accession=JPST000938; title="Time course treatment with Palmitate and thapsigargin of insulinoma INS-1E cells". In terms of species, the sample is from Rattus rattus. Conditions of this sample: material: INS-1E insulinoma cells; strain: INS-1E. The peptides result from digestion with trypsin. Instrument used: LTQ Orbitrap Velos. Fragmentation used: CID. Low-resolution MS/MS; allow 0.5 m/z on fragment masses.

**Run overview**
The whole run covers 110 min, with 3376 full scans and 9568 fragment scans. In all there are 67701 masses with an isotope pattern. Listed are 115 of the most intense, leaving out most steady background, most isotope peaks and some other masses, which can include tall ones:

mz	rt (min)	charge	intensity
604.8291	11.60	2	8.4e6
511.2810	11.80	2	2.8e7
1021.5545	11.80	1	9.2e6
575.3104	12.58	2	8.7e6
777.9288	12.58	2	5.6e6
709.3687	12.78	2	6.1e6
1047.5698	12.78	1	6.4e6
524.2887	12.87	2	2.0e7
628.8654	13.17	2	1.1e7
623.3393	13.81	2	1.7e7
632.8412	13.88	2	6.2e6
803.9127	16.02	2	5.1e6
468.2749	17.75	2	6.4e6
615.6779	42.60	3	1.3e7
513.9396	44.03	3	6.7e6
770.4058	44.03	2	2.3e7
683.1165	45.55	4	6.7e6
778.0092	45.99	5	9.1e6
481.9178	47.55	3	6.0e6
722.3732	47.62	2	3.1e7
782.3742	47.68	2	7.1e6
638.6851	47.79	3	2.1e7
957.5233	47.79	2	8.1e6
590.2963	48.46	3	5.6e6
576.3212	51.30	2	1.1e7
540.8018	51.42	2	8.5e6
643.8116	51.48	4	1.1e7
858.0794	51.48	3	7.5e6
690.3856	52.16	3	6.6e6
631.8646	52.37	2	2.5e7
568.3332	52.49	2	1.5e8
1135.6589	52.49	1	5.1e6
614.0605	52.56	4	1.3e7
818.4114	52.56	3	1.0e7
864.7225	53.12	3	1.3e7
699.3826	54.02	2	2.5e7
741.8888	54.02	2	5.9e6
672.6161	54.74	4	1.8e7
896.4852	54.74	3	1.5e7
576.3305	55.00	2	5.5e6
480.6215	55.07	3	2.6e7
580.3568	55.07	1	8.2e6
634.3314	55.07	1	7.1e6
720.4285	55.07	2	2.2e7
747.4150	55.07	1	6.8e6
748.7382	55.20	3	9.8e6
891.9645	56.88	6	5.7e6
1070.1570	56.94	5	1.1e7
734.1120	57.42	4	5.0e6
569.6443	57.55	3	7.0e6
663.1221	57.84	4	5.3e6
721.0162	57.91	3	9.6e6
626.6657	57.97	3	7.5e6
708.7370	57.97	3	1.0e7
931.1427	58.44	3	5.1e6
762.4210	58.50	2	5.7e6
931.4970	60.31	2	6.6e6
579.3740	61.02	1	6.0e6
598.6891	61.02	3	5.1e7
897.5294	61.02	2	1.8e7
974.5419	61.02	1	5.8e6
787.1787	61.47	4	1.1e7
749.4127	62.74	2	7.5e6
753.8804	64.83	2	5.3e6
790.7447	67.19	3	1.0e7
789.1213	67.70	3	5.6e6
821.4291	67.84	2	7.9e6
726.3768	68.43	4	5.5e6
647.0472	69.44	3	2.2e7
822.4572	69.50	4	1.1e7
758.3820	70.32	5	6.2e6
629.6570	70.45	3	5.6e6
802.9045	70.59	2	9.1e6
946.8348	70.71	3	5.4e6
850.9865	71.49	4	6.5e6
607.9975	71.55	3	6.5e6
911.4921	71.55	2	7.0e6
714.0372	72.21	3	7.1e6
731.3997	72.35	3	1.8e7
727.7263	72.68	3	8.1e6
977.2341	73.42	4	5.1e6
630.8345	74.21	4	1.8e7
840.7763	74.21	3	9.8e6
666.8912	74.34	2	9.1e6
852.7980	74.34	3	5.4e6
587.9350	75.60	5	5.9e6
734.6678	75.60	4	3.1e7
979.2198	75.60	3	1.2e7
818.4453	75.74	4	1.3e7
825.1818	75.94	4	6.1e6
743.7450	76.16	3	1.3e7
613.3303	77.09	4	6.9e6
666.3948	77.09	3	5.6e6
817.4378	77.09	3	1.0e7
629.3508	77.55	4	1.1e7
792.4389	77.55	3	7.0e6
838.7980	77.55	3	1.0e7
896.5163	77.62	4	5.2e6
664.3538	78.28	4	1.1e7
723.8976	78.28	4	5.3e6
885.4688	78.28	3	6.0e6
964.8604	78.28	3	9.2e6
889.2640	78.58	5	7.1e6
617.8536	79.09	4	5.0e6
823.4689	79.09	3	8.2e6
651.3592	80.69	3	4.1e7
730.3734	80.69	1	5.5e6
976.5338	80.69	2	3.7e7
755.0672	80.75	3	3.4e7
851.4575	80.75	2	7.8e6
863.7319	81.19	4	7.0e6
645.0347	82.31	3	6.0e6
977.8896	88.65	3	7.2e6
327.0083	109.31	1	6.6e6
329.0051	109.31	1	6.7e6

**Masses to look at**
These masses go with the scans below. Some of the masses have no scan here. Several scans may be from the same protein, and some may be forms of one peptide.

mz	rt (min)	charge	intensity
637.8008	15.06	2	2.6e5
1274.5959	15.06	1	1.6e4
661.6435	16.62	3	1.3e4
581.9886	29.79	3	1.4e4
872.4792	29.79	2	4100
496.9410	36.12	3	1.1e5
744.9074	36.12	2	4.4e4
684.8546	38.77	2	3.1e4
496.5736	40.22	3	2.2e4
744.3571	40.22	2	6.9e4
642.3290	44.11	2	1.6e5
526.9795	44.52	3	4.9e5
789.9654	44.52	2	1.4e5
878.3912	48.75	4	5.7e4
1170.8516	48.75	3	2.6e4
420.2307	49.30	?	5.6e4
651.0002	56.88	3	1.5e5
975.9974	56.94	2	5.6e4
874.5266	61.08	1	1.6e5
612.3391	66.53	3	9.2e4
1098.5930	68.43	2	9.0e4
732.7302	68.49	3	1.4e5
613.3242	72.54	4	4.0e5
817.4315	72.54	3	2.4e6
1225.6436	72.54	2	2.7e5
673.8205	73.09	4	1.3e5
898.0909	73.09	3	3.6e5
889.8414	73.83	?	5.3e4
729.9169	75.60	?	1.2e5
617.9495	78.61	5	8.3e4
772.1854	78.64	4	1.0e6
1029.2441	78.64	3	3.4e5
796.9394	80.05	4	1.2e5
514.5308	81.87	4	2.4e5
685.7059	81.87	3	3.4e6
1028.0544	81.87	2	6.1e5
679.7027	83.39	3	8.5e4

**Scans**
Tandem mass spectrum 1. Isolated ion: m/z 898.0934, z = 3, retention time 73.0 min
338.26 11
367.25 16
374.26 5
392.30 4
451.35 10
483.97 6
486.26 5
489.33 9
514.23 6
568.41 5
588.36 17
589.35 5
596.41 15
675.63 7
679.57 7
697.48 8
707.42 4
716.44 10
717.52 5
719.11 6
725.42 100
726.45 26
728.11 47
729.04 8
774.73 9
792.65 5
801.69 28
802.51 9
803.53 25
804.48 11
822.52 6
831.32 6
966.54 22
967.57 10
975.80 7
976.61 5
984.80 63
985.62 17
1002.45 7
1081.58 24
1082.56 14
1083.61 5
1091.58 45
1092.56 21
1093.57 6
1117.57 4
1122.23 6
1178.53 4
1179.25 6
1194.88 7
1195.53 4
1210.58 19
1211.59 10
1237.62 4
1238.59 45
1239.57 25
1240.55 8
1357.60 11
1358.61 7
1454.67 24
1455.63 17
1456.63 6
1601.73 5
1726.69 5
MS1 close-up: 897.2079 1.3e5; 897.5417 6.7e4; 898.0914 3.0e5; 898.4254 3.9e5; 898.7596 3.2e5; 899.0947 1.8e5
Matched peaks: 725.42 (b4); 984.80 (y16^2+); 728.11 (y11^2+); 1238.59 (b9); 1091.58 (b8); 801.69 (y12^2+); 726.45 (b4 M+1); 803.53 (y6); 1239.57 (b9 M+1); 1454.67 (y11); 1081.58 (y8); 966.54 (y7); 1092.56 (b8 M+1); 1210.58 (y9); 1455.63 (y11 M+1); 588.36 (y4); 596.41 (b3); 1082.56 (y8 M+1); 338.26 (y2); 1357.60 (y10); 967.57 (y7 M+1); 1211.59 (y9 M+1); 716.44 (y5); 451.35 (y3); 697.48 (a4); 1358.61 (y10 M+1); 679.57 (y10^2+); 822.52 (b5); 483.97 (y7^2+); 589.35 (y4 M+1); 568.41 (a3); 717.52 (y5 M+1); 1726.69 (b13); 1601.73 (y12); 707.42 (b4-18); 392.30 (b1)
Suggested sequence: (+304.21)-SGFEPPGDFPFEDYSQHIYR, 0.99
From: Formin-binding protein 1-like (Fnbp1l, Q2HWF0, Rattus norvegicus)

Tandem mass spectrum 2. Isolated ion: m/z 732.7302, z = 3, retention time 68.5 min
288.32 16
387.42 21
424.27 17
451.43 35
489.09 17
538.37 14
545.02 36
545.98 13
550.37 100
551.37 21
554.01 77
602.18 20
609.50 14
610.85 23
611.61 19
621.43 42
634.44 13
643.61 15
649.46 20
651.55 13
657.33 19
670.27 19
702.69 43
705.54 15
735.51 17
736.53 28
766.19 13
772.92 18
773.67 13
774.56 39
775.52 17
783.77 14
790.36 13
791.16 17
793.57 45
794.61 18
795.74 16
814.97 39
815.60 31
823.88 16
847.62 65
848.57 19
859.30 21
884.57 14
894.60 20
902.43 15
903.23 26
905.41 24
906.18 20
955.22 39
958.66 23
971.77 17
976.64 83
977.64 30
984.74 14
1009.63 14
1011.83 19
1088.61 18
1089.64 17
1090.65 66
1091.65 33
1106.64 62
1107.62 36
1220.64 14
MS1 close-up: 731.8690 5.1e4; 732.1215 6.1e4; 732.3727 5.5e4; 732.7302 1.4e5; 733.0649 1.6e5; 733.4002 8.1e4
Matched peaks: 550.37 (y4 or b3); 976.64 (b7); 554.01 (y10^2+); 1090.65 (b8); 847.62 (b6); 1106.64 (y10); 793.57 (y7); 702.69 (b11^2+); 621.43 (b4); 955.22 (b16^2+); 814.97 (b14-18^2+ or y15-18^2+); 774.56 (b13^2+); 1107.62 (y10 M+1); 1091.65 (b8 M+1); 977.64 (b7 M+1); 736.53 (y6); 958.66 (b7-18); 610.85 (y11^2+); 387.42 (y3); 649.46 (y5); 894.60 (y8); 848.57 (b6 M+1); 1011.83 (b17^2+); 1088.61 (y10-18); 794.61 (y7 M+1); 823.88 (y15^2+ or b14^2+); 288.32 (y2); 1220.64 (y11); 1009.63 (y9)
Suggested sequence: (+304.21)-GTSALLENPDTGSVYVLR, 0.99
From: Tripartite motif-containing protein 46 (Trim46, A0A0G2JXN2, Rattus norvegicus)

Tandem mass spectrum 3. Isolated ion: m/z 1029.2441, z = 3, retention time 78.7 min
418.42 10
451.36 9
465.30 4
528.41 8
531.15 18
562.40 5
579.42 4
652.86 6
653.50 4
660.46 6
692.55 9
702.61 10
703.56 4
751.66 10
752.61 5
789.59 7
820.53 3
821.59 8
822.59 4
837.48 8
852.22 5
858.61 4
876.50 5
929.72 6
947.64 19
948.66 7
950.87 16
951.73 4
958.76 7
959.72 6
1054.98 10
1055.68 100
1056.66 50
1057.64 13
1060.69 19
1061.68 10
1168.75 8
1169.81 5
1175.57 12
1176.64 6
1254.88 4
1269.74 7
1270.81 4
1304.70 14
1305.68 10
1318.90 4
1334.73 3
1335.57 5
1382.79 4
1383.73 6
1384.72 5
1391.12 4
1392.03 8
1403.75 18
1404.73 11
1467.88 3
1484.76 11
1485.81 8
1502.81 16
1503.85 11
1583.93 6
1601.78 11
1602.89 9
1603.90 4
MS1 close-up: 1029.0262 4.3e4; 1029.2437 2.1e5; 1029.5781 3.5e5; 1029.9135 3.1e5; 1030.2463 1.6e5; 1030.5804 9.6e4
Matched peaks: 1055.68 (y6); 1056.66 (y6 M+1); 947.64 (b6); 1060.69 (b7); 1403.75 (b10); 531.15 (b2 or b7^2+); 1502.81 (b11); 1304.70 (b9); 1175.57 (b8); 1601.78 (b12); 1484.76 (y10); 1404.73 (b10 M+1); 1503.85 (b11 M+1); 702.61 (b10^2+); 1305.68 (b9 M+1); 418.42 (b1); 1061.68 (b7 M+1); 1602.89 (b12 M+1); 451.36 (y1); 692.55 (y3); 1485.81 (y10 M+1); 821.59 (y4); 1168.75 (y7); 528.41 (y6^2+); 1269.74 (y8); 789.59 (b4); 948.66 (b6 M+1); 958.76 (y5); 660.46 (b3); 1383.73 (y9); 1176.64 (b8 M+1); 1169.81 (y7 M+1); 876.50 (b5); 852.22 (b13^2+); 562.40 (y2-17); 1384.72 (y9 M+1); 1270.81 (y8 M+1); 822.59 (y4 M+1); 858.61 (b5-18); 579.42 (y2); 1334.73 (y21^2+); 1467.88 (y10-17)
Suggested sequence: (+304.21)-LIEESAIDEVVVTNTIPHEIQK(+304.21), 0.99
From: Phosphoribosyl pyrophosphate synthase-associated protein 2 (Prpsap2, O08618, Rattus norvegicus)

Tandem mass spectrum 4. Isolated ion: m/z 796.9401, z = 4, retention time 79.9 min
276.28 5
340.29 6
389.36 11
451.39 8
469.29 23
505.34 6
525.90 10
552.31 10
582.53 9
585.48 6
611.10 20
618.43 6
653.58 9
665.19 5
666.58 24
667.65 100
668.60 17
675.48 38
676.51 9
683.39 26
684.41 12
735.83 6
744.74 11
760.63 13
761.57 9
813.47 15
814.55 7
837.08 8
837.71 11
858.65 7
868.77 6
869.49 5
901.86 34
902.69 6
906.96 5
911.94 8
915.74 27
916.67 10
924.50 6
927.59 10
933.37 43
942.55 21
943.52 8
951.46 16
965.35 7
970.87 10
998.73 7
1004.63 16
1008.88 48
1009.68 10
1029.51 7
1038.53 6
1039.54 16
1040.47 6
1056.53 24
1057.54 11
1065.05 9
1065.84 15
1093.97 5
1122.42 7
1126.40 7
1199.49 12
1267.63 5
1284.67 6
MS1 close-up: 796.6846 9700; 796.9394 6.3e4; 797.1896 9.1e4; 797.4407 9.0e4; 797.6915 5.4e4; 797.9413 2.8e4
Matched peaks: 667.65 (b7^2+); 1008.88 (b13^2+); 901.86 (b11^2+); 683.39 (y11-18^2+); 1056.53 (y8); 666.58 (y5); 942.55 (y7); 611.10 (b6^2+); 951.46 (b12^2+); 1039.54 (y8-17); 813.47 (y6); 389.36 (y3); 1057.54 (y8 M+1); 525.90 (b4^2+); 552.31 (y4); 582.53 (b5^2+); 837.08 (b10^2+); 943.52 (y7 M+1); 1122.42 (b15^2+); 814.55 (y6 M+1); 585.48 (y9^2+); 924.50 (y7-18); 1040.47 (y8-17 M+1); 1038.53 (y8-18); 1284.67 (y10); 1267.63 (y10-17); 276.28 (y2)
Suggested sequence: (+304.21)-LK(+304.21)AELGIPLEEVDLNEM(+15.99)NYLTR, 0.99
From: Isopentenyl-diphosphate Delta-isomerase 1 (Idi1, O35760, Rattus norvegicus)

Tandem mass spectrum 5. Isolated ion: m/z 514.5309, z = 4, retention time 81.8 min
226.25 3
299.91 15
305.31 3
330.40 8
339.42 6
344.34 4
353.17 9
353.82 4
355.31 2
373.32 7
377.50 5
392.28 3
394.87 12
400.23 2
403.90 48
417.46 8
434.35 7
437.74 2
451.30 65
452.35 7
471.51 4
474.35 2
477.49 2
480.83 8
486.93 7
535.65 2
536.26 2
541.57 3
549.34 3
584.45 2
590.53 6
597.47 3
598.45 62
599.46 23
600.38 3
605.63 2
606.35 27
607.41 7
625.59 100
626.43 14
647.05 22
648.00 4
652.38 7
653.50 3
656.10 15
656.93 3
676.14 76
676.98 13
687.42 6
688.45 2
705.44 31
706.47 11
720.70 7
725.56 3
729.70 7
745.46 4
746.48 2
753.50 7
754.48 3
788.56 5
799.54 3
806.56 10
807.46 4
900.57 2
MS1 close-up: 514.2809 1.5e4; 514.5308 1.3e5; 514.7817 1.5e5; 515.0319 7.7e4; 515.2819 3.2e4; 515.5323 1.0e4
Matched peaks: 625.59 (y7^2+); 676.14 (y8^2+); 451.30 (y1); 598.45 (y2); 403.90 (b5^2+); 705.44 (b4); 606.35 (b3); 647.05 (b9-18^2+); 299.91 (y2^2+); 656.10 (b9^2+); 706.47 (b4 M+1); 806.56 (b5); 607.41 (b3 M+1); 687.42 (b4-18); 745.46 (y3); 807.46 (b5 M+1); 549.34 (b2); 725.56 (y9^2+); 688.45 (b4-18 M+1); 746.48 (y3 M+1)
Suggested sequence: (+304.21)-EDGVTPFM(+15.99)IFFK(+304.21), 0.99
From: Translationally-controlled tumor protein (Tpt1, P63029, Rattus norvegicus)

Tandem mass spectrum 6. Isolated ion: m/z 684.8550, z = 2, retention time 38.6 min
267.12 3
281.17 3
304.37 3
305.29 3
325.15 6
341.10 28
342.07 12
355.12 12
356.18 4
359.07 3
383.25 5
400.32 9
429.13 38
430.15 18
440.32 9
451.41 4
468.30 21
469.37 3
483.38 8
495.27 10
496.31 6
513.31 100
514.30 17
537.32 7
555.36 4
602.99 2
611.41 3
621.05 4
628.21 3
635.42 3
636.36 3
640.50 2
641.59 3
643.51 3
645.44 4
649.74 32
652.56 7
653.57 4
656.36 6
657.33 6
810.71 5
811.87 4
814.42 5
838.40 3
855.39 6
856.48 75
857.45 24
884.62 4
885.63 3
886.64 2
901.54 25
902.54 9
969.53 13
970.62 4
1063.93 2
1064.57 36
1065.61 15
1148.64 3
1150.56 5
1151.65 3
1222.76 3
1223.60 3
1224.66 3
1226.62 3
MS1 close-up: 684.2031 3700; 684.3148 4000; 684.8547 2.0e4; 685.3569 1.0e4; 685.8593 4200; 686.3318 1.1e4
Matched peaks: 513.31 (y5); 856.48 (b5); 901.54 (y9); 857.45 (b5 M+1); 468.30 (b1); 514.30 (y5 M+1); 969.53 (b6); 902.54 (y9 M+1); 440.32 (a1); 400.32 (y4); 537.32 (b2-18); 656.36 (a3); 814.42 (y8); 383.25 (y4-17); 970.62 (b6 M+1); 555.36 (b2); 451.41 (y9^2+); 838.40 (b5-18); 611.41 (y6-17); 469.37 (b1 M+1)
Suggested sequence: (+304.21)-YSEGDLPGAR, 0.99
From: Intraflagellar transport protein 70B (Ift70b, B2RYD6, Rattus norvegicus) (or a close relative)

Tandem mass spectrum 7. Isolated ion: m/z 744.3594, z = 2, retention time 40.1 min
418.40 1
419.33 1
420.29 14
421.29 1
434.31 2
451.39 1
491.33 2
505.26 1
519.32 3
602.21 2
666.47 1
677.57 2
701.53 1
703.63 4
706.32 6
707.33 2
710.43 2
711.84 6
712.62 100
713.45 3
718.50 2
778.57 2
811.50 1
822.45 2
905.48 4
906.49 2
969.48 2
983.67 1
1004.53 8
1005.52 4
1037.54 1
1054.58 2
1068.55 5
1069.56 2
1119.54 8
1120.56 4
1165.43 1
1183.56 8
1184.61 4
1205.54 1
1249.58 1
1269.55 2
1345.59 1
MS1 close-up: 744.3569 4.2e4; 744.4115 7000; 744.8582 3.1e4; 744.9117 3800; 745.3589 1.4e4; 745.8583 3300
Matched peaks: 420.29 (b1); 706.32 (y5-17); 1068.55 (y8); 1184.61 (b7); 519.32 (b2); 969.48 (y7); 822.45 (y6); 1069.56 (y8 M+1); 707.33 (y5-17 M+1); 491.33 (a2); 421.29 (b1 M+1)
Suggested sequence: (+304.21)-DVM(+15.99)VW(+31.99)SNER, 0.40
From: Liprin-alpha-3 (Ppfia3, Q91Z79, Rattus norvegicus), if the peptide is right

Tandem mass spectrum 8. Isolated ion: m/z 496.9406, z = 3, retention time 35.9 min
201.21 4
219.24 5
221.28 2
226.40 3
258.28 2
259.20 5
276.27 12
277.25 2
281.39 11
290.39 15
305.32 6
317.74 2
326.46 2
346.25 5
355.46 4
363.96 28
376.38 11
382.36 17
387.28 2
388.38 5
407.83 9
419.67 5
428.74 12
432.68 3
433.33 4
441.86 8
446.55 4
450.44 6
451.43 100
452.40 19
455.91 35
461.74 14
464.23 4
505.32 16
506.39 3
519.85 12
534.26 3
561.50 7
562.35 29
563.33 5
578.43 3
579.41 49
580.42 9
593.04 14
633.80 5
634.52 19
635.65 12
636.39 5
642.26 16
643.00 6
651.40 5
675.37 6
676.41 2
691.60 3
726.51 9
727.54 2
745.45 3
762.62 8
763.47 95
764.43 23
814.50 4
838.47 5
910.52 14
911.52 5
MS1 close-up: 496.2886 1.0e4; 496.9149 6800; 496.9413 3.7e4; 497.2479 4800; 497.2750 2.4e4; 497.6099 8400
Matched peaks: 451.43 (y1); 763.47 (b4); 579.41 (y2); 455.91 (b5^2+); 562.35 (y2-17); 363.96 (y3^2+); 764.43 (b4 M+1); 634.52 (b3); 452.40 (y1 M+1); 382.36 (b4^2+); 505.32 (b2); 290.39 (y2^2+); 910.52 (b5); 428.74 (y4^2+); 519.85 (b6^2+); 376.38 (b1); 580.42 (y2 M+1); 726.51 (y3); 563.33 (y2-17 M+1); 911.52 (b5 M+1); 433.33 (y1-18); 745.45 (b4-18); 506.39 (b2 M+1); 727.54 (y3 M+1)
Suggested sequence: (+304.21)-AEEEFQK(+304.21), 0.98
From: Amphiphysin (Amph, O08838, Rattus norvegicus) (or a close relative)

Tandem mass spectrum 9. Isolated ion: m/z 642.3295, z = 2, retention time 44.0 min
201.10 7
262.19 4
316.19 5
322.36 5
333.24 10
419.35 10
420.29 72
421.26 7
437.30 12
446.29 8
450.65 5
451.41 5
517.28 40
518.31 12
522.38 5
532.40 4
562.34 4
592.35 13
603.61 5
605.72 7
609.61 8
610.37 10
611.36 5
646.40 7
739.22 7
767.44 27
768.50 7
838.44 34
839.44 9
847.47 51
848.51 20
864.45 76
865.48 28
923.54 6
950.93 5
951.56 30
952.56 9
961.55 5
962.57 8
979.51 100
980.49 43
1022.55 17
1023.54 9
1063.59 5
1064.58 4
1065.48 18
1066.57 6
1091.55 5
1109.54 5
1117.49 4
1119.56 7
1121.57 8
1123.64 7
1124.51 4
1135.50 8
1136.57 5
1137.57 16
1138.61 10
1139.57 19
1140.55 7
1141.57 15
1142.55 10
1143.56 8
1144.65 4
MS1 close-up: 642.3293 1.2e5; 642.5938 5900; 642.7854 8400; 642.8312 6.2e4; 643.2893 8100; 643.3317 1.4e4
Matched peaks: 864.45 (y7); 420.29 (b1); 847.47 (y7-17); 517.28 (y5); 838.44 (b4); 951.56 (b5); 865.48 (y7 M+1); 767.44 (b3); 848.51 (y7-17 M+1); 1022.55 (b6); 518.31 (y5 M+1); 610.37 (a2); 333.24 (y3); 839.44 (b4 M+1); 952.56 (b5 M+1); 1023.54 (b6 M+1); 446.29 (y4); 421.26 (b1 M+1); 646.40 (y6); 768.50 (b3 M+1); 923.54 (a5); 316.19 (y3-17); 1091.55 (b7-18); 1109.54 (b7); 262.19 (y2)
Suggested sequence: (+304.21)-DW(+31.99)EAIASR, 0.90
From: YLP motif-containing protein 1 (Ylpm1, P0CB49, Rattus norvegicus)

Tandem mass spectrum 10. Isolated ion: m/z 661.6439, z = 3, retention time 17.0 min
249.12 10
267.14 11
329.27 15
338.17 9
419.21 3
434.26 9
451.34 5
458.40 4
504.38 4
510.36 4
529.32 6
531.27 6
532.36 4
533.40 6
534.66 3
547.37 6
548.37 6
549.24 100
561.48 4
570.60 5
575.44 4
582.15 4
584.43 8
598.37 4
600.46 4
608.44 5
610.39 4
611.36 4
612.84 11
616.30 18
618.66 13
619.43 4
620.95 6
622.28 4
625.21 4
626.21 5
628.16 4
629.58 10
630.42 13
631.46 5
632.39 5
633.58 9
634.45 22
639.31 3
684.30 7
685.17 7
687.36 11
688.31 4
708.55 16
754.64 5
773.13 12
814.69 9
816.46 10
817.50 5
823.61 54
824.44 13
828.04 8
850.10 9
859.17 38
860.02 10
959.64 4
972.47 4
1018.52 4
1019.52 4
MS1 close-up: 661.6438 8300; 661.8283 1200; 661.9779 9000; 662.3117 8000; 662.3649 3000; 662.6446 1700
Matched peaks: 549.24 (y16^3+); 823.61 (y16^2+); 859.17 (y17^2+); 616.30 (y6); 708.55 (y14^2+); 329.27 (y3); 618.66 (y18^3+); 773.13 (y15^2+); 687.36 (y7); 267.14 (b2); 816.46 (y8); 249.12 (b2-18); 338.17 (b3); 850.10 (y17-18^2+); 584.43 (b11^2+); 828.04 (b16^2+); 684.30 (b13^2+); 529.32 (y5); 817.50 (y8 M+1); 972.47 (y10); 688.31 (y7 M+1); 622.28 (y12^2+); 598.37 (y6-18)
Suggested sequence: (+42.01)-SHATETARDGVEASAEGPR, 0.99
From: Transcription factor binding to IGHM enhancer 3 (Tfe3, D3ZAW6, Rattus norvegicus)

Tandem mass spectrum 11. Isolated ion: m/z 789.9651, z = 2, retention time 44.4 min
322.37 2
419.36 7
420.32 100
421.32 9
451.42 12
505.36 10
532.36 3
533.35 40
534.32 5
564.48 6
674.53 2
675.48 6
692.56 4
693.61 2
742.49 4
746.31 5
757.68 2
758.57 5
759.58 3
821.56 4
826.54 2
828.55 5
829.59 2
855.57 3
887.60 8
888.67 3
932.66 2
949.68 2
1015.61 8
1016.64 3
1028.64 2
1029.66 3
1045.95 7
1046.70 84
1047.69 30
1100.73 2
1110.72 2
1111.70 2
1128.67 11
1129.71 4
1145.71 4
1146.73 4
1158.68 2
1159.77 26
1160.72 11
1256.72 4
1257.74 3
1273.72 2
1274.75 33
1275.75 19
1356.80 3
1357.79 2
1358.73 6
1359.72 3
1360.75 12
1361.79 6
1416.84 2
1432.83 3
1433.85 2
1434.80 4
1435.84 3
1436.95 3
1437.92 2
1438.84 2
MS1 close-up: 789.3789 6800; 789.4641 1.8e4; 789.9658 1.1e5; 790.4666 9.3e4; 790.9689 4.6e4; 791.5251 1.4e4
Matched peaks: 420.32 (b1); 1046.70 (y6); 533.35 (b2); 1047.69 (y6 M+1); 1159.77 (y7); 451.42 (y1); 1160.72 (y7 M+1); 1128.67 (b7); 505.36 (a2); 421.32 (b1 M+1); 1015.61 (b6); 887.60 (b5); 675.48 (y3-17); 564.48 (y2); 758.57 (b4); 534.32 (b2 M+1); 1129.71 (b7 M+1); 821.56 (y4); 692.56 (y3); 888.67 (b5 M+1); 759.58 (b4 M+1); 1016.64 (b6 M+1); 1029.66 (y6-17); 674.53 (y3-18); 1028.64 (y6-18); 693.61 (y3 M+1); 932.66 (y5-17); 1111.70 (b7-17); 949.68 (y5); 1110.72 (b7-18)
Suggested sequence: (+304.21)-DIPQEQLK(+304.21), 0.99
From: Hexosaminidase D (Hexd, F1LR76, Rattus norvegicus)

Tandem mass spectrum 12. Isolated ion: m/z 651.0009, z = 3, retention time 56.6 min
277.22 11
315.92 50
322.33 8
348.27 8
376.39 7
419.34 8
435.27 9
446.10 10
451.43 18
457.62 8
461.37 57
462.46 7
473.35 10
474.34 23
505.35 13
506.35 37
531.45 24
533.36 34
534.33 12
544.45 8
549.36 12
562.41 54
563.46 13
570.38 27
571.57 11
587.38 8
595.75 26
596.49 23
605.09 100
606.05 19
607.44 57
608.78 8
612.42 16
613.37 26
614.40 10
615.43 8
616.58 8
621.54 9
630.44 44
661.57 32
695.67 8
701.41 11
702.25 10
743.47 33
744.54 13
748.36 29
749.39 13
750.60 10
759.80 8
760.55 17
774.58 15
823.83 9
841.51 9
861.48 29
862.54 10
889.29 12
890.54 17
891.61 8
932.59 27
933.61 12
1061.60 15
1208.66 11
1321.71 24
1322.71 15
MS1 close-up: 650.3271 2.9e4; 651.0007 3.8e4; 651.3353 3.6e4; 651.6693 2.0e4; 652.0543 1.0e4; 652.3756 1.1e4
Matched peaks: 605.09 (b9^2+); 461.37 (b2); 562.41 (b3); 315.92 (y5^2+); 630.44 (y5); 533.36 (y4); 743.47 (y6); 661.57 (b10^2+); 861.48 (b6); 932.59 (b7); 613.37 (y5-17); 1321.71 (b10); 531.45 (b8^2+); 890.54 (y7); 612.42 (y5-18); 1322.71 (b10 M+1); 1061.60 (b8); 774.58 (b5); 744.54 (y6 M+1); 563.46 (b3 M+1); 534.33 (y4 M+1); 889.29 (b14^2+); 933.61 (b7 M+1); 1208.66 (b9); 446.10 (y7^2+); 614.40 (y5-17 M+1); 862.54 (b6 M+1); 695.67 (y12^2+); 322.33 (y2); 891.61 (y7 M+1); 544.45 (b3-18); 419.34 (y3-17); 462.46 (b2 M+1)
Suggested sequence: (+304.21)-GVTPDSAEM(+15.99)LPPNFR, 0.99
From: Liprin-alpha-3 (Ppfia3, Q91Z79, Rattus norvegicus)

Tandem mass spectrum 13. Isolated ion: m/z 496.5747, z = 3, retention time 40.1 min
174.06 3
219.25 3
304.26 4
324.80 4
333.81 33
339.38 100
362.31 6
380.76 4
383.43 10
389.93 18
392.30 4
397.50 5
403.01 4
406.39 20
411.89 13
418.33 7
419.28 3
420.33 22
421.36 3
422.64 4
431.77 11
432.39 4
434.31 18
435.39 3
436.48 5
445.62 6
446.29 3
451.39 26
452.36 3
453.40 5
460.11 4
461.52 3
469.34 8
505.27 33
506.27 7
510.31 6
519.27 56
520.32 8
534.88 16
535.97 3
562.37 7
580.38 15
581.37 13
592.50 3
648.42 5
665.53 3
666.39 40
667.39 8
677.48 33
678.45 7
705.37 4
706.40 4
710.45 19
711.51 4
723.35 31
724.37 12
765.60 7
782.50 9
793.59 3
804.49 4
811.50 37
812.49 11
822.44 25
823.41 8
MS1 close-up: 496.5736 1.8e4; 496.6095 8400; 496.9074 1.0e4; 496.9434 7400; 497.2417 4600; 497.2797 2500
Matched peaks: 519.27 (b2); 666.39 (b3); 333.81 (b3^2+); 505.27 (y4); 723.35 (y5); 822.44 (y6); 420.33 (b1); 534.88 (y8^2+); 411.89 (y6^2+); 724.37 (y5 M+1); 383.43 (b4^2+); 823.41 (y6 M+1); 520.32 (b2 M+1); 667.39 (b3 M+1); 418.33 (y3); 506.27 (y4 M+1); 362.31 (y5^2+); 705.37 (y5-18); 392.30 (a1); 304.26 (y2); 421.36 (b1 M+1)
Suggested sequence: (+304.21)-DVM(+15.99)VW(+31.99)SNER, 0.90
From: Liprin-alpha-3 (Ppfia3, Q91Z79, Rattus norvegicus)

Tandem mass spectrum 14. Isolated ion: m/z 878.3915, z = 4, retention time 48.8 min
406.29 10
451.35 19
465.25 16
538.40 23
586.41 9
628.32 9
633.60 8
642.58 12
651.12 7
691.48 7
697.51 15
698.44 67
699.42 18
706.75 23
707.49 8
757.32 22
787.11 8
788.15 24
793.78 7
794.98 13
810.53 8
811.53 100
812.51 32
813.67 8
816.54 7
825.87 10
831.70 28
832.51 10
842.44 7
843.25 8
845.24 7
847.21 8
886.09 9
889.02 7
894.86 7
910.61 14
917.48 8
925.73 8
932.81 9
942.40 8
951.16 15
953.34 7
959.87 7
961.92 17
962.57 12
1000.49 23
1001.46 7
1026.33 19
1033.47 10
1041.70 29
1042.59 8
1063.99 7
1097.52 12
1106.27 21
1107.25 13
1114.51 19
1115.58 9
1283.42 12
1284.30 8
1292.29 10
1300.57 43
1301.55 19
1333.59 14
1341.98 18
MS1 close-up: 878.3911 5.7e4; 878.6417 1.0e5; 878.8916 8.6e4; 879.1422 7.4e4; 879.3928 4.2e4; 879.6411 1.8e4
Matched peaks: 811.53 (y4); 698.44 (y3); 1300.57 (b8); 812.51 (y4 M+1); 831.70 (y12^2+); 788.15 (y11^2+); 538.40 (y2); 1000.49 (b5); 757.32 (b3); 1106.27 (y16^2+); 1026.33 (y15^2+); 1301.55 (b8 M+1); 1114.51 (b6); 451.35 (y1); 699.42 (y3 M+1); 961.92 (y14^2+); 465.25 (b1); 910.61 (y5); 1292.29 (b19-18^2+); 406.29 (y4^2+); 628.32 (b2); 1115.58 (b6 M+1); 959.87 (b13-18^2+); 1001.46 (b5 M+1)
Suggested sequence: (+304.21)-C(+57.02)YENENGEC(+57.02)QC(+57.02)TSYGTQNTVIC(+57.02)SK(+304.21), 0.99
From: Epithelial cell adhesion molecule (Epcam, O55159, Rattus norvegicus)

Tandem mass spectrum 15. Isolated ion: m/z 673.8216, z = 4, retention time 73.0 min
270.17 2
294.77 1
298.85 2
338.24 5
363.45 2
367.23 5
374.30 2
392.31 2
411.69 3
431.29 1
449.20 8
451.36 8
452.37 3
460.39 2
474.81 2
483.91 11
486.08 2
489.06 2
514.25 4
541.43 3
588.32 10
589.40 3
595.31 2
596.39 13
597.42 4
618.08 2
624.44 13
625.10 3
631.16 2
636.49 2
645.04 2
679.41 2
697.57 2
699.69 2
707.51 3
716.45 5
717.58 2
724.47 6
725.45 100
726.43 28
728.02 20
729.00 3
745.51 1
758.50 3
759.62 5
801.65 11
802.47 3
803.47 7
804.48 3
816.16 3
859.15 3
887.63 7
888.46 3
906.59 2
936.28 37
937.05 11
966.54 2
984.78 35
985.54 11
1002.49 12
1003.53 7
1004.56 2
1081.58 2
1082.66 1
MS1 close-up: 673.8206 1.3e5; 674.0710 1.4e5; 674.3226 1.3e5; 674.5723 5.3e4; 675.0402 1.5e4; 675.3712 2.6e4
Same neutral mass as scan 1, at another charge and at about the same time. Shared peaks include that scan's y3, y4, y5, y6, y7^2+, y11^2+, y12^2+ and y16^2+.
Matched peaks: 725.45 (b4); 936.28 (y15^2+); 984.78 (y16^2+); 726.43 (b4 M+1); 728.02 (y11^2+); 596.39 (b3); 624.44 (y15^3+); 801.65 (y12^2+); 483.91 (y7^2+); 588.32 (y4); 451.36 (y3); 449.20 (b2); 887.63 (y14^2+); 803.47 (y6); 338.24 (y2); 716.45 (y5); 597.42 (b3 M+1); 859.15 (y13^2+); 589.40 (y4 M+1); 541.43 (y8^2+); 707.51 (b4-18); 452.37 (y3 M+1); 392.31 (b1); 717.58 (y5 M+1)
Suggested sequence: (+304.21)-SGFEPPGDFPFEDYSQHIYR, 0.99
From: Formin-binding protein 1-like (Fnbp1l, Q2HWF0, Rattus norvegicus)

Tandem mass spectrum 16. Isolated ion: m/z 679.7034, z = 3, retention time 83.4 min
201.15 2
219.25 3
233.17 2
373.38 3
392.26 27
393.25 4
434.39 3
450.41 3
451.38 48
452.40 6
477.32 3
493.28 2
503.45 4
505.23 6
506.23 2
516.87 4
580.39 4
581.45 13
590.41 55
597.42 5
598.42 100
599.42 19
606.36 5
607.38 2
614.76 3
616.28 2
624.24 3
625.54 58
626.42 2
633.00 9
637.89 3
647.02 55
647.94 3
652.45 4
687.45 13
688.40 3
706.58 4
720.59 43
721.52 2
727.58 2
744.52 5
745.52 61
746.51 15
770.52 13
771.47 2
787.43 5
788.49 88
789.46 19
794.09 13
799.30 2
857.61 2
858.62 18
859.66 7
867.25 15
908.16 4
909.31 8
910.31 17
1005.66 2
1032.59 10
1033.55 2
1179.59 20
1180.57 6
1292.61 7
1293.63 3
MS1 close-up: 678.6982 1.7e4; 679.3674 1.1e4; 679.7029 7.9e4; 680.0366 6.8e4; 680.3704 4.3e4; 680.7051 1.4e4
Compared with scan 5, the neutral mass is about 18.01 Da lighter. The peaks in common include scan 5's b3, y1, y2, y3 and y7^2+. Moved by the same mass, divided by the ion's charge: scan 5's b5 to 788.49, b9^2+ to 647.02.
Matched peaks: 598.42 (y2); 788.49 (b5); 745.52 (y3); 625.54 (y7^2+); 647.02 (b9^2+); 590.41 (b8^2+); 451.38 (y1); 720.59 (b10^2+); 1179.59 (b8); 599.42 (y2 M+1); 789.46 (b5 M+1); 858.62 (y4); 746.51 (y3 M+1); 770.52 (b5-18); 794.09 (b11^2+); 687.45 (b4-18); 581.45 (y2-17 or b8-18^2+); 1032.59 (b7); 859.66 (y4 M+1); 1292.61 (b9); 452.40 (y1 M+1); 1180.57 (b8 M+1); 606.36 (b3); 516.87 (b7^2+); 503.45 (y5^2+); 580.39 (y2-18); 688.40 (b4-18 M+1); 637.89 (b9-18^2+); 1293.63 (b9 M+1); 373.38 (y3^2+); 771.47 (b5-18 M+1); 1033.55 (b7 M+1); 1005.66 (y5); 727.58 (y3-18); 607.38 (b3 M+1)
Suggested sequence: (+304.21)-EDGVT(-18.01)PFM(+15.99)IFFK(+304.21), 0.55; alternatively (+304.21)-ED(-18.01)GVTPFM(+15.99)IFFK(+304.21), 0.15
These differ only in where the modification sits.
From: Translationally-controlled tumor protein (Tpt1, P63029, Rattus norvegicus), if the peptide is right

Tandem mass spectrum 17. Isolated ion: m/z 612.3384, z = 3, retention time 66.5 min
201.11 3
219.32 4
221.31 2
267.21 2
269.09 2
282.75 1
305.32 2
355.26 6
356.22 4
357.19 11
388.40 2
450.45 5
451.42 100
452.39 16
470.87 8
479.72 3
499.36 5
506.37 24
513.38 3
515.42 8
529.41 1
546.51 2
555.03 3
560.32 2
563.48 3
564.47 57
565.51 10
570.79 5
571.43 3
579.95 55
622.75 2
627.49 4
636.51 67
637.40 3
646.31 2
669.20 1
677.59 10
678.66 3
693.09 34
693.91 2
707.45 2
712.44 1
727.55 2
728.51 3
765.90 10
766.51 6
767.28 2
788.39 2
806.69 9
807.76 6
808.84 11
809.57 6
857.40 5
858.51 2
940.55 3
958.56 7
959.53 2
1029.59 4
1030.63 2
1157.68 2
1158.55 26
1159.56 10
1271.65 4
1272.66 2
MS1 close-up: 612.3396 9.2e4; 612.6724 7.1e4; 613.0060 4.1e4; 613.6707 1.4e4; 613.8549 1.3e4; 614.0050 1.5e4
Matched peaks: 451.42 (y1); 636.51 (b8^2+); 564.47 (y2); 579.95 (b7^2+); 693.09 (b9^2+); 1158.55 (b7); 506.37 (b6-18^2+); 565.51 (y2 M+1); 677.59 (y3); 1159.56 (b7 M+1); 806.69 (y4); 515.42 (b6^2+); 470.87 (b5-18^2+); 958.56 (b5); 807.76 (y4 M+1); 857.40 (b4); 1271.65 (b8); 627.49 (b8-18^2+); 1029.59 (b6); 678.66 (y3 M+1); 479.72 (b5^2+); 940.55 (b5-18); 571.43 (a2); 728.51 (b3); 546.51 (y2-18); 1272.66 (b8 M+1); 1030.63 (b6 M+1); 959.53 (b5 M+1); 858.51 (b4 M+1)
Suggested sequence: (+304.21)-M(+15.99)FEETAELLK(+304.21), 0.99
From: Centrosomal protein of 44 kDa (Cep44, Q3B7T8, Rattus norvegicus)

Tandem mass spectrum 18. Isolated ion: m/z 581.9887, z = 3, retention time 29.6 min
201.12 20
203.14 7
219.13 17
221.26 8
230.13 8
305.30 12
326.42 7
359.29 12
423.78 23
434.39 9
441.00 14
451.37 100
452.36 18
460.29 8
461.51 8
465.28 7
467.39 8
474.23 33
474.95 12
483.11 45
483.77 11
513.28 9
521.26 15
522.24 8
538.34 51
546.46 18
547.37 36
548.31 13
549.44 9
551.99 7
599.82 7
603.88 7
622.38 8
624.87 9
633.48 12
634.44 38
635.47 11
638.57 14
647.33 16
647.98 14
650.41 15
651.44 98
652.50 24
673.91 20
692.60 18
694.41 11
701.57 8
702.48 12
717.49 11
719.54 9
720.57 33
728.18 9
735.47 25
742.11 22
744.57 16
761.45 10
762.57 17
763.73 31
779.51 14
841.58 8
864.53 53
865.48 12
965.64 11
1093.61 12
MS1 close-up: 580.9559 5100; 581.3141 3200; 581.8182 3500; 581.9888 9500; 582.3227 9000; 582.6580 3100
Matched peaks: 451.37 (y1); 651.44 (y3); 864.53 (b5); 538.34 (b7-18^2+); 483.11 (b6^2+); 634.44 (b3); 547.37 (b7^2+); 474.23 (b6-18^2+); 735.47 (b4); 652.50 (y3 M+1); 423.78 (b5-18^2+); 452.36 (y1 M+1); 647.33 (b9^2+); 521.26 (b2); 638.57 (b9-18^2+); 779.51 (y4); 441.00 (y5^2+); 1093.61 (b7); 865.48 (b5 M+1); 633.48 (y3-18); 965.64 (b6); 717.49 (b4-18); 635.47 (b3 M+1); 761.45 (y4-18); 326.42 (y3^2+)
Suggested sequence: (+304.21)-SELTETQAEK(+304.21), 0.99
From: Golgi-associated PDZ and coiled-coil motif-containing protein (Gopc, A0A8I5ZTW6, Rattus norvegicus)

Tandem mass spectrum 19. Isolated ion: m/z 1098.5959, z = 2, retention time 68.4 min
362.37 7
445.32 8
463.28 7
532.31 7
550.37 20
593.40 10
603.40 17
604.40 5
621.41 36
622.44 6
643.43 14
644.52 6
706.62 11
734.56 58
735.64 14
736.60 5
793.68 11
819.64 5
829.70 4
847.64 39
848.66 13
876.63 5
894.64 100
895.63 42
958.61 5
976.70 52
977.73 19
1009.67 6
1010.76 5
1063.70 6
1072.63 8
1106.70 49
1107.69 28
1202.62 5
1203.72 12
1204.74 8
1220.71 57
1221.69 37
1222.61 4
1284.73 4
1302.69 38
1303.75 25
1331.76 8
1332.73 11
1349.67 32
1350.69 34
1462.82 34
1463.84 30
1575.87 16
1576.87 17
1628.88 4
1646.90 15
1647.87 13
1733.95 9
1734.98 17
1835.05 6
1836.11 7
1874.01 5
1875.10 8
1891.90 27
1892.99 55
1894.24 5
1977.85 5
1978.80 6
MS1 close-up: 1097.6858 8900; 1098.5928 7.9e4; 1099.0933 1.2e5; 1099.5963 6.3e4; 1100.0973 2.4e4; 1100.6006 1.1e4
The same neutral mass as scan 2, at another charge and at about the same time. Shared peaks include that scan's b4, b6, b7, y7, y8, y9, y10 and y11.
Matched peaks: 894.64 (y8); 734.56 (b5); 1220.71 (y11); 976.70 (b7); 1106.70 (y10); 895.63 (y8 M+1); 847.64 (b6); 1302.69 (b10); 1221.69 (y11 M+1); 621.41 (b4); 1462.82 (y13); 1350.69 (y12 M+1); 1349.67 (y12); 1463.84 (y13 M+1); 1107.69 (y10 M+1); 1891.90 (b16-17); 1303.75 (b10 M+1); 550.37 (y4 or b3); 977.73 (b7 M+1); 1576.87 (y14 M+1); 603.40 (b4-18); 1575.87 (y14); 1646.90 (y15 or b14); 735.64 (b5 M+1); 848.66 (b6 M+1); 1203.72 (y11-17); 1332.73 (y12-17); 793.68 (y7); 706.62 (a5); 593.40 (a4); 1733.95 (y16); 1072.63 (b8-18); 1204.74 (y11-17 M+1); 445.32 (b2-18); 1331.76 (y12-18); 463.28 (b2); 1836.11 (y17 M+1); 362.37 (b1); 1009.67 (y9); 1835.05 (y17); 622.44 (b4 M+1); 819.64 (a6); 958.61 (b7-18); 1010.76 (y9 M+1); 1202.62 (y11-18); 876.63 (y8-18); 829.70 (b6-18); 1284.73 (b10-18)
Suggested sequence: (+304.21)-GTSALLENPDTGSVYVLR, 0.99
From: Tripartite motif-containing protein 46 (Trim46, A0A0G2JXN2, Rattus norvegicus)

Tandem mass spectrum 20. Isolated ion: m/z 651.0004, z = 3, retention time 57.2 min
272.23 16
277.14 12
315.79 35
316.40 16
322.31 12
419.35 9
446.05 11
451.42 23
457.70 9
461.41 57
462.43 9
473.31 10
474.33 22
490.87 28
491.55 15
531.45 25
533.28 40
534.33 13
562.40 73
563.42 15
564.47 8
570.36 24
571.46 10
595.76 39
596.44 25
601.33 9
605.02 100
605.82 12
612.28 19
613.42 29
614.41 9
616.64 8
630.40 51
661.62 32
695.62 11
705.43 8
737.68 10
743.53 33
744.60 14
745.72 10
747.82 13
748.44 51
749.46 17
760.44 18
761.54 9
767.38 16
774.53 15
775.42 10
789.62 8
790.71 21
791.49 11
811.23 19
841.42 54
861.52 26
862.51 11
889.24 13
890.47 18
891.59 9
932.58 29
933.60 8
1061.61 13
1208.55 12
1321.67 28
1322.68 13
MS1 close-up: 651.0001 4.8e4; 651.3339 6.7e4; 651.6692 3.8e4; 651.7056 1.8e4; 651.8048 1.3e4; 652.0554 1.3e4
Same precursor as scan 12. The peaks in common include scan 12's y2, y4, y5, y5^2+, y6, y7, y7^2+ and y12^2+.
Matched peaks: 605.02 (b9^2+); 562.40 (b3); 461.41 (b2); 630.40 (y5); 533.28 (y4); 595.76 (b9-18^2+); 315.79 (y5^2+); 743.53 (y6); 661.62 (b10^2+); 613.42 (y5-17); 932.58 (b7); 1321.67 (b10); 861.52 (b6); 531.45 (b8^2+); 890.47 (y7); 563.42 (b3 M+1); 774.53 (b5); 744.60 (y6 M+1); 1061.61 (b8); 889.24 (b14^2+); 1322.68 (b10 M+1); 534.33 (y4 M+1); 1208.55 (b9); 322.31 (y2); 862.51 (b6 M+1); 695.62 (y12^2+); 446.05 (y7^2+); 462.43 (b2 M+1); 614.41 (y5-17 M+1); 891.59 (y7 M+1); 933.60 (b7 M+1)
Suggested sequence: (+304.21)-GVTPDSAEM(+15.99)LPPNFR, 0.99
From: Liprin-alpha-3 (Ppfia3, Q91Z79, Rattus norvegicus)

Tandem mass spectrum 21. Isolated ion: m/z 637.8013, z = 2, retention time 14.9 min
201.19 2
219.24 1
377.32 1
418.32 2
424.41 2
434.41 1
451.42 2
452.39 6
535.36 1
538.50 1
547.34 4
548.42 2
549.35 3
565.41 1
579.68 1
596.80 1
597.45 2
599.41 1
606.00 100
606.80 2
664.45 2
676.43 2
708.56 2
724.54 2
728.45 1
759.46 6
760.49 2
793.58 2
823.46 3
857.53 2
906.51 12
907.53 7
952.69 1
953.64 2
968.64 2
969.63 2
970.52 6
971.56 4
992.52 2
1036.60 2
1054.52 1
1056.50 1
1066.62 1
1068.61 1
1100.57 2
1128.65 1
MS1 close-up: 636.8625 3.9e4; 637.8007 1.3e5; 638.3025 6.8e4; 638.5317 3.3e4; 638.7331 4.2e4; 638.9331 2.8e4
Matched peaks: 452.39 (b1); 547.34 (y4); 971.56 (b5); 823.46 (y6); 676.43 (y5); 418.32 (y3); 424.41 (a1); 857.53 (b4); 548.42 (y4 M+1)
Suggested sequence: (+304.21)-FM(+15.99)EENER, 0.90
From: B-cell receptor-associated protein (Bcap29, Q5XIU4, Rattus norvegicus)

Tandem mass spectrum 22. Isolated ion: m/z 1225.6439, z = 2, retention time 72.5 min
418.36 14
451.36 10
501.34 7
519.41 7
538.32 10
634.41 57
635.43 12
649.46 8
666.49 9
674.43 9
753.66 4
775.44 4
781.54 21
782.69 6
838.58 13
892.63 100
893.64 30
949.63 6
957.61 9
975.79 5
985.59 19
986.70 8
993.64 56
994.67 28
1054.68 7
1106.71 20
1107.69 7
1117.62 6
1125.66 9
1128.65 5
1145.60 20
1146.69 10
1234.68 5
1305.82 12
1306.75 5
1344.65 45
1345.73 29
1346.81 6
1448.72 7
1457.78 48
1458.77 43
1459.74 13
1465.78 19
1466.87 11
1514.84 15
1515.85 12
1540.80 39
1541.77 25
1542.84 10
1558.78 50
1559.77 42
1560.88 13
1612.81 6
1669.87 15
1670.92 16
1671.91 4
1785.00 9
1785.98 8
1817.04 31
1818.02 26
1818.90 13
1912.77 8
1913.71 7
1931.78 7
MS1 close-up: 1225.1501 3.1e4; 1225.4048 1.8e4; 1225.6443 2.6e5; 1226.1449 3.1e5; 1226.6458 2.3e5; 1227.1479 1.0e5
Matched peaks: 892.63 (y5); 634.41 (b3); 993.64 (y6); 1558.78 (b11); 1457.78 (b10); 1344.65 (b9); 1458.77 (b10 M+1); 1559.77 (b11 M+1); 1540.80 (b11-18); 1817.04 (y13); 893.64 (y5 M+1); 1345.73 (b9 M+1); 994.67 (y6 M+1); 1818.02 (y13 M+1); 781.54 (b4); 1145.60 (b7); 1106.71 (y7); 1465.78 (y10); 985.59 (b6); 1670.92 (y12 M+1); 1669.87 (y12); 418.36 (b1); 838.58 (b5); 635.43 (b3 M+1); 1305.82 (y9); 1466.87 (y10 M+1); 1146.69 (b7 M+1); 451.36 (y1); 538.32 (y2); 957.61 (a6); 666.49 (y3); 1785.00 (b13); 986.70 (b6 M+1); 649.46 (y3-17); 1785.98 (b13 M+1); 501.34 (b2-18); 519.41 (b2); 1448.72 (y10-17); 1107.69 (y7 M+1); 1117.62 (a7); 1612.81 (y11); 782.69 (b4 M+1); 1306.75 (y9 M+1); 1234.68 (y8); 1128.65 (b7-17)
Suggested sequence: (+304.21)-LTDFGFC(+57.02)AQITPEQSK(+304.21), 0.99
From: Serine/threonine-protein kinase PAK 2 (Pak2, Q64303, Rattus norvegicus) (or a close relative)

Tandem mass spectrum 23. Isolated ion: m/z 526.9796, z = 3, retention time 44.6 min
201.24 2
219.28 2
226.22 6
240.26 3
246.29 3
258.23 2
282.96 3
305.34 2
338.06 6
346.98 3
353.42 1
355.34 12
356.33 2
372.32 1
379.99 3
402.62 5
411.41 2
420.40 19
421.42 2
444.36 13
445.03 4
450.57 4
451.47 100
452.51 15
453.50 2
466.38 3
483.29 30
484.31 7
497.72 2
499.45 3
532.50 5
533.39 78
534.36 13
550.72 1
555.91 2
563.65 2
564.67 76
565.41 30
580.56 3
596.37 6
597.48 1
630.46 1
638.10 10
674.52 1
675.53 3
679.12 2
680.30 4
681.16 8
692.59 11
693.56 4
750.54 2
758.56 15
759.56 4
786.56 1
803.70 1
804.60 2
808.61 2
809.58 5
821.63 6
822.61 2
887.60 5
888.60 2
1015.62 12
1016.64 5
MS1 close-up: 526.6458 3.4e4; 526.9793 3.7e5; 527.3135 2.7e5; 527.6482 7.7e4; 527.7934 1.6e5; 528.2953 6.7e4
Same neutral mass as scan 11, at another charge and at about the same time. Recurring here: that scan's b1, b2, b4, b5, b6, y1, y3 and y4.
Matched peaks: 451.47 (y1); 533.39 (b2); 564.67 (y2 or b7^2+); 420.40 (b1); 758.56 (b4); 452.51 (y1 M+1); 444.36 (b5^2+); 534.36 (b2 M+1); 1015.62 (b6); 692.59 (y3); 821.63 (y4); 887.60 (b5); 1016.64 (b6 M+1); 759.56 (b4 M+1); 693.56 (y3 M+1); 675.53 (y3-17); 499.45 (b6-18^2+); 282.96 (y2^2+); 580.56 (y7^2+); 379.99 (b4^2+); 346.98 (y3^2+); 822.61 (y4 M+1); 555.91 (b7-18^2+); 411.41 (y4^2+); 421.42 (b1 M+1); 888.60 (b5 M+1)
Suggested sequence: (+304.21)-DIPQEQLK(+304.21), 0.95
From: Hexosaminidase D (Hexd, F1LR76, Rattus norvegicus)

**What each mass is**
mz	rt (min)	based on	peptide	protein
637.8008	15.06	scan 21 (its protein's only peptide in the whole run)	(+304.21)-FM(+15.99)EENER	Bcap29 (rests on one peptide)
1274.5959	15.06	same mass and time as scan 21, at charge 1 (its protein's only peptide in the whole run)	(+304.21)-FM(+15.99)EENER	Bcap29 (rests on one peptide)
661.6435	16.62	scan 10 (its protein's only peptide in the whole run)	(+42.01)-SHATETARDGVEASAEGPR	Tfe3 (rests on one peptide)
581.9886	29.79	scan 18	(+304.21)-SELTETQAEK(+304.21)	Gopc
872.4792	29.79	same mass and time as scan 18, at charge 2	(+304.21)-SELTETQAEK(+304.21)	Gopc
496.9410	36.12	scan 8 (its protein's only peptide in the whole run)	(+304.21)-AEEEFQK(+304.21)	Amph (or a close relative) (rests on one peptide)
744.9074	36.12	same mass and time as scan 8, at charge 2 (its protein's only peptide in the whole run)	(+304.21)-AEEEFQK(+304.21)	Amph (or a close relative) (rests on one peptide)
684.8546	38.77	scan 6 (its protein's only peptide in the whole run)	(+304.21)-YSEGDLPGAR	Ift70b (or a close relative) (rests on one peptide)
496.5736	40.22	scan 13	(+304.21)-DVM(+15.99)VW(+31.99)SNER	Ppfia3
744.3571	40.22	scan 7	(+304.21)-DVM(+15.99)VW(+31.99)SNER (only a guess)	Ppfia3, if the peptide is right
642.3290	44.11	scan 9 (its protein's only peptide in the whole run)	(+304.21)-DW(+31.99)EAIASR	Ylpm1 (rests on one peptide)
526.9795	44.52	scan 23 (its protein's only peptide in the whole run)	(+304.21)-DIPQEQLK(+304.21)	Hexd (rests on one peptide)
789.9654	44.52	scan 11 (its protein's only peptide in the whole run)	(+304.21)-DIPQEQLK(+304.21)	Hexd (rests on one peptide)
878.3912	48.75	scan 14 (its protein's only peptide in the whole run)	(+304.21)-C(+57.02)YENENGEC(+57.02)QC(+57.02)TSYGTQNTVIC(+57.02)SK(+304.21)	Epcam (rests on one peptide)
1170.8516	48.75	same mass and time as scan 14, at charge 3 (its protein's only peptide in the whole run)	(+304.21)-C(+57.02)YENENGEC(+57.02)QC(+57.02)TSYGTQNTVIC(+57.02)SK(+304.21)	Epcam (rests on one peptide)
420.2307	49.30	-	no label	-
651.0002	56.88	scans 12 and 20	(+304.21)-GVTPDSAEM(+15.99)LPPNFR	Ppfia3
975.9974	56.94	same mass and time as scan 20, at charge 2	(+304.21)-GVTPDSAEM(+15.99)LPPNFR	Ppfia3
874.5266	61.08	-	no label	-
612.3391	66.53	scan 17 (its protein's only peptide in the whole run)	(+304.21)-M(+15.99)FEETAELLK(+304.21)	Cep44 (rests on one peptide)
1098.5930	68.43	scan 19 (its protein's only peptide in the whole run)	(+304.21)-GTSALLENPDTGSVYVLR	Trim46 (rests on one peptide)
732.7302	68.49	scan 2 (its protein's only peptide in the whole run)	(+304.21)-GTSALLENPDTGSVYVLR	Trim46 (rests on one peptide)
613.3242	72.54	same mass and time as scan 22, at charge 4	(+304.21)-LTDFGFC(+57.02)AQITPEQSK(+304.21)	Pak2 (or a close relative)
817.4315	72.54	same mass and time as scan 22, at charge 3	(+304.21)-LTDFGFC(+57.02)AQITPEQSK(+304.21)	Pak2 (or a close relative)
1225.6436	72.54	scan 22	(+304.21)-LTDFGFC(+57.02)AQITPEQSK(+304.21)	Pak2 (or a close relative)
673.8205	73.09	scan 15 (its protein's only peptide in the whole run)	(+304.21)-SGFEPPGDFPFEDYSQHIYR	Fnbp1l (rests on one peptide)
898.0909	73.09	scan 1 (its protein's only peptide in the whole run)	(+304.21)-SGFEPPGDFPFEDYSQHIYR	Fnbp1l (rests on one peptide)
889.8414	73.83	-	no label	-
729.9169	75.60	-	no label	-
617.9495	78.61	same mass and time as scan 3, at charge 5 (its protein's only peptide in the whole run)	(+304.21)-LIEESAIDEVVVTNTIPHEIQK(+304.21)	Prpsap2 (rests on one peptide)
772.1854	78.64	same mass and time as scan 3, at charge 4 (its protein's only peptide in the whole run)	(+304.21)-LIEESAIDEVVVTNTIPHEIQK(+304.21)	Prpsap2 (rests on one peptide)
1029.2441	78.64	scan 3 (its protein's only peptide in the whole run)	(+304.21)-LIEESAIDEVVVTNTIPHEIQK(+304.21)	Prpsap2 (rests on one peptide)
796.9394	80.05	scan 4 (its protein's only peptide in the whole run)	(+304.21)-LK(+304.21)AELGIPLEEVDLNEM(+15.99)NYLTR	Idi1 (rests on one peptide)
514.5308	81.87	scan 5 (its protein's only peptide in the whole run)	(+304.21)-EDGVTPFM(+15.99)IFFK(+304.21)	Tpt1 (rests on one peptide)
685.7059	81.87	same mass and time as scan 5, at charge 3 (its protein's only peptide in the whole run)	(+304.21)-EDGVTPFM(+15.99)IFFK(+304.21)	Tpt1 (rests on one peptide)
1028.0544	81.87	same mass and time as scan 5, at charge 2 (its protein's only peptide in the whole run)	(+304.21)-EDGVTPFM(+15.99)IFFK(+304.21)	Tpt1 (rests on one peptide)
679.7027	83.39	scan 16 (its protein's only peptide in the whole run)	(+304.21)-EDGVT(-18.01)PFM(+15.99)IFFK(+304.21) (uncertain)	Tpt1, if the peptide is right (rests on one peptide)

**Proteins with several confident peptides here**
- Scans 12, 13 and 20: 2 peptides of Liprin-alpha-3 (Ppfia3, Q91Z79, Rattus norvegicus). These scans cover residues 1035-1043 and 1139-1153 of its 1192 residues. Scan 7 may belong here too.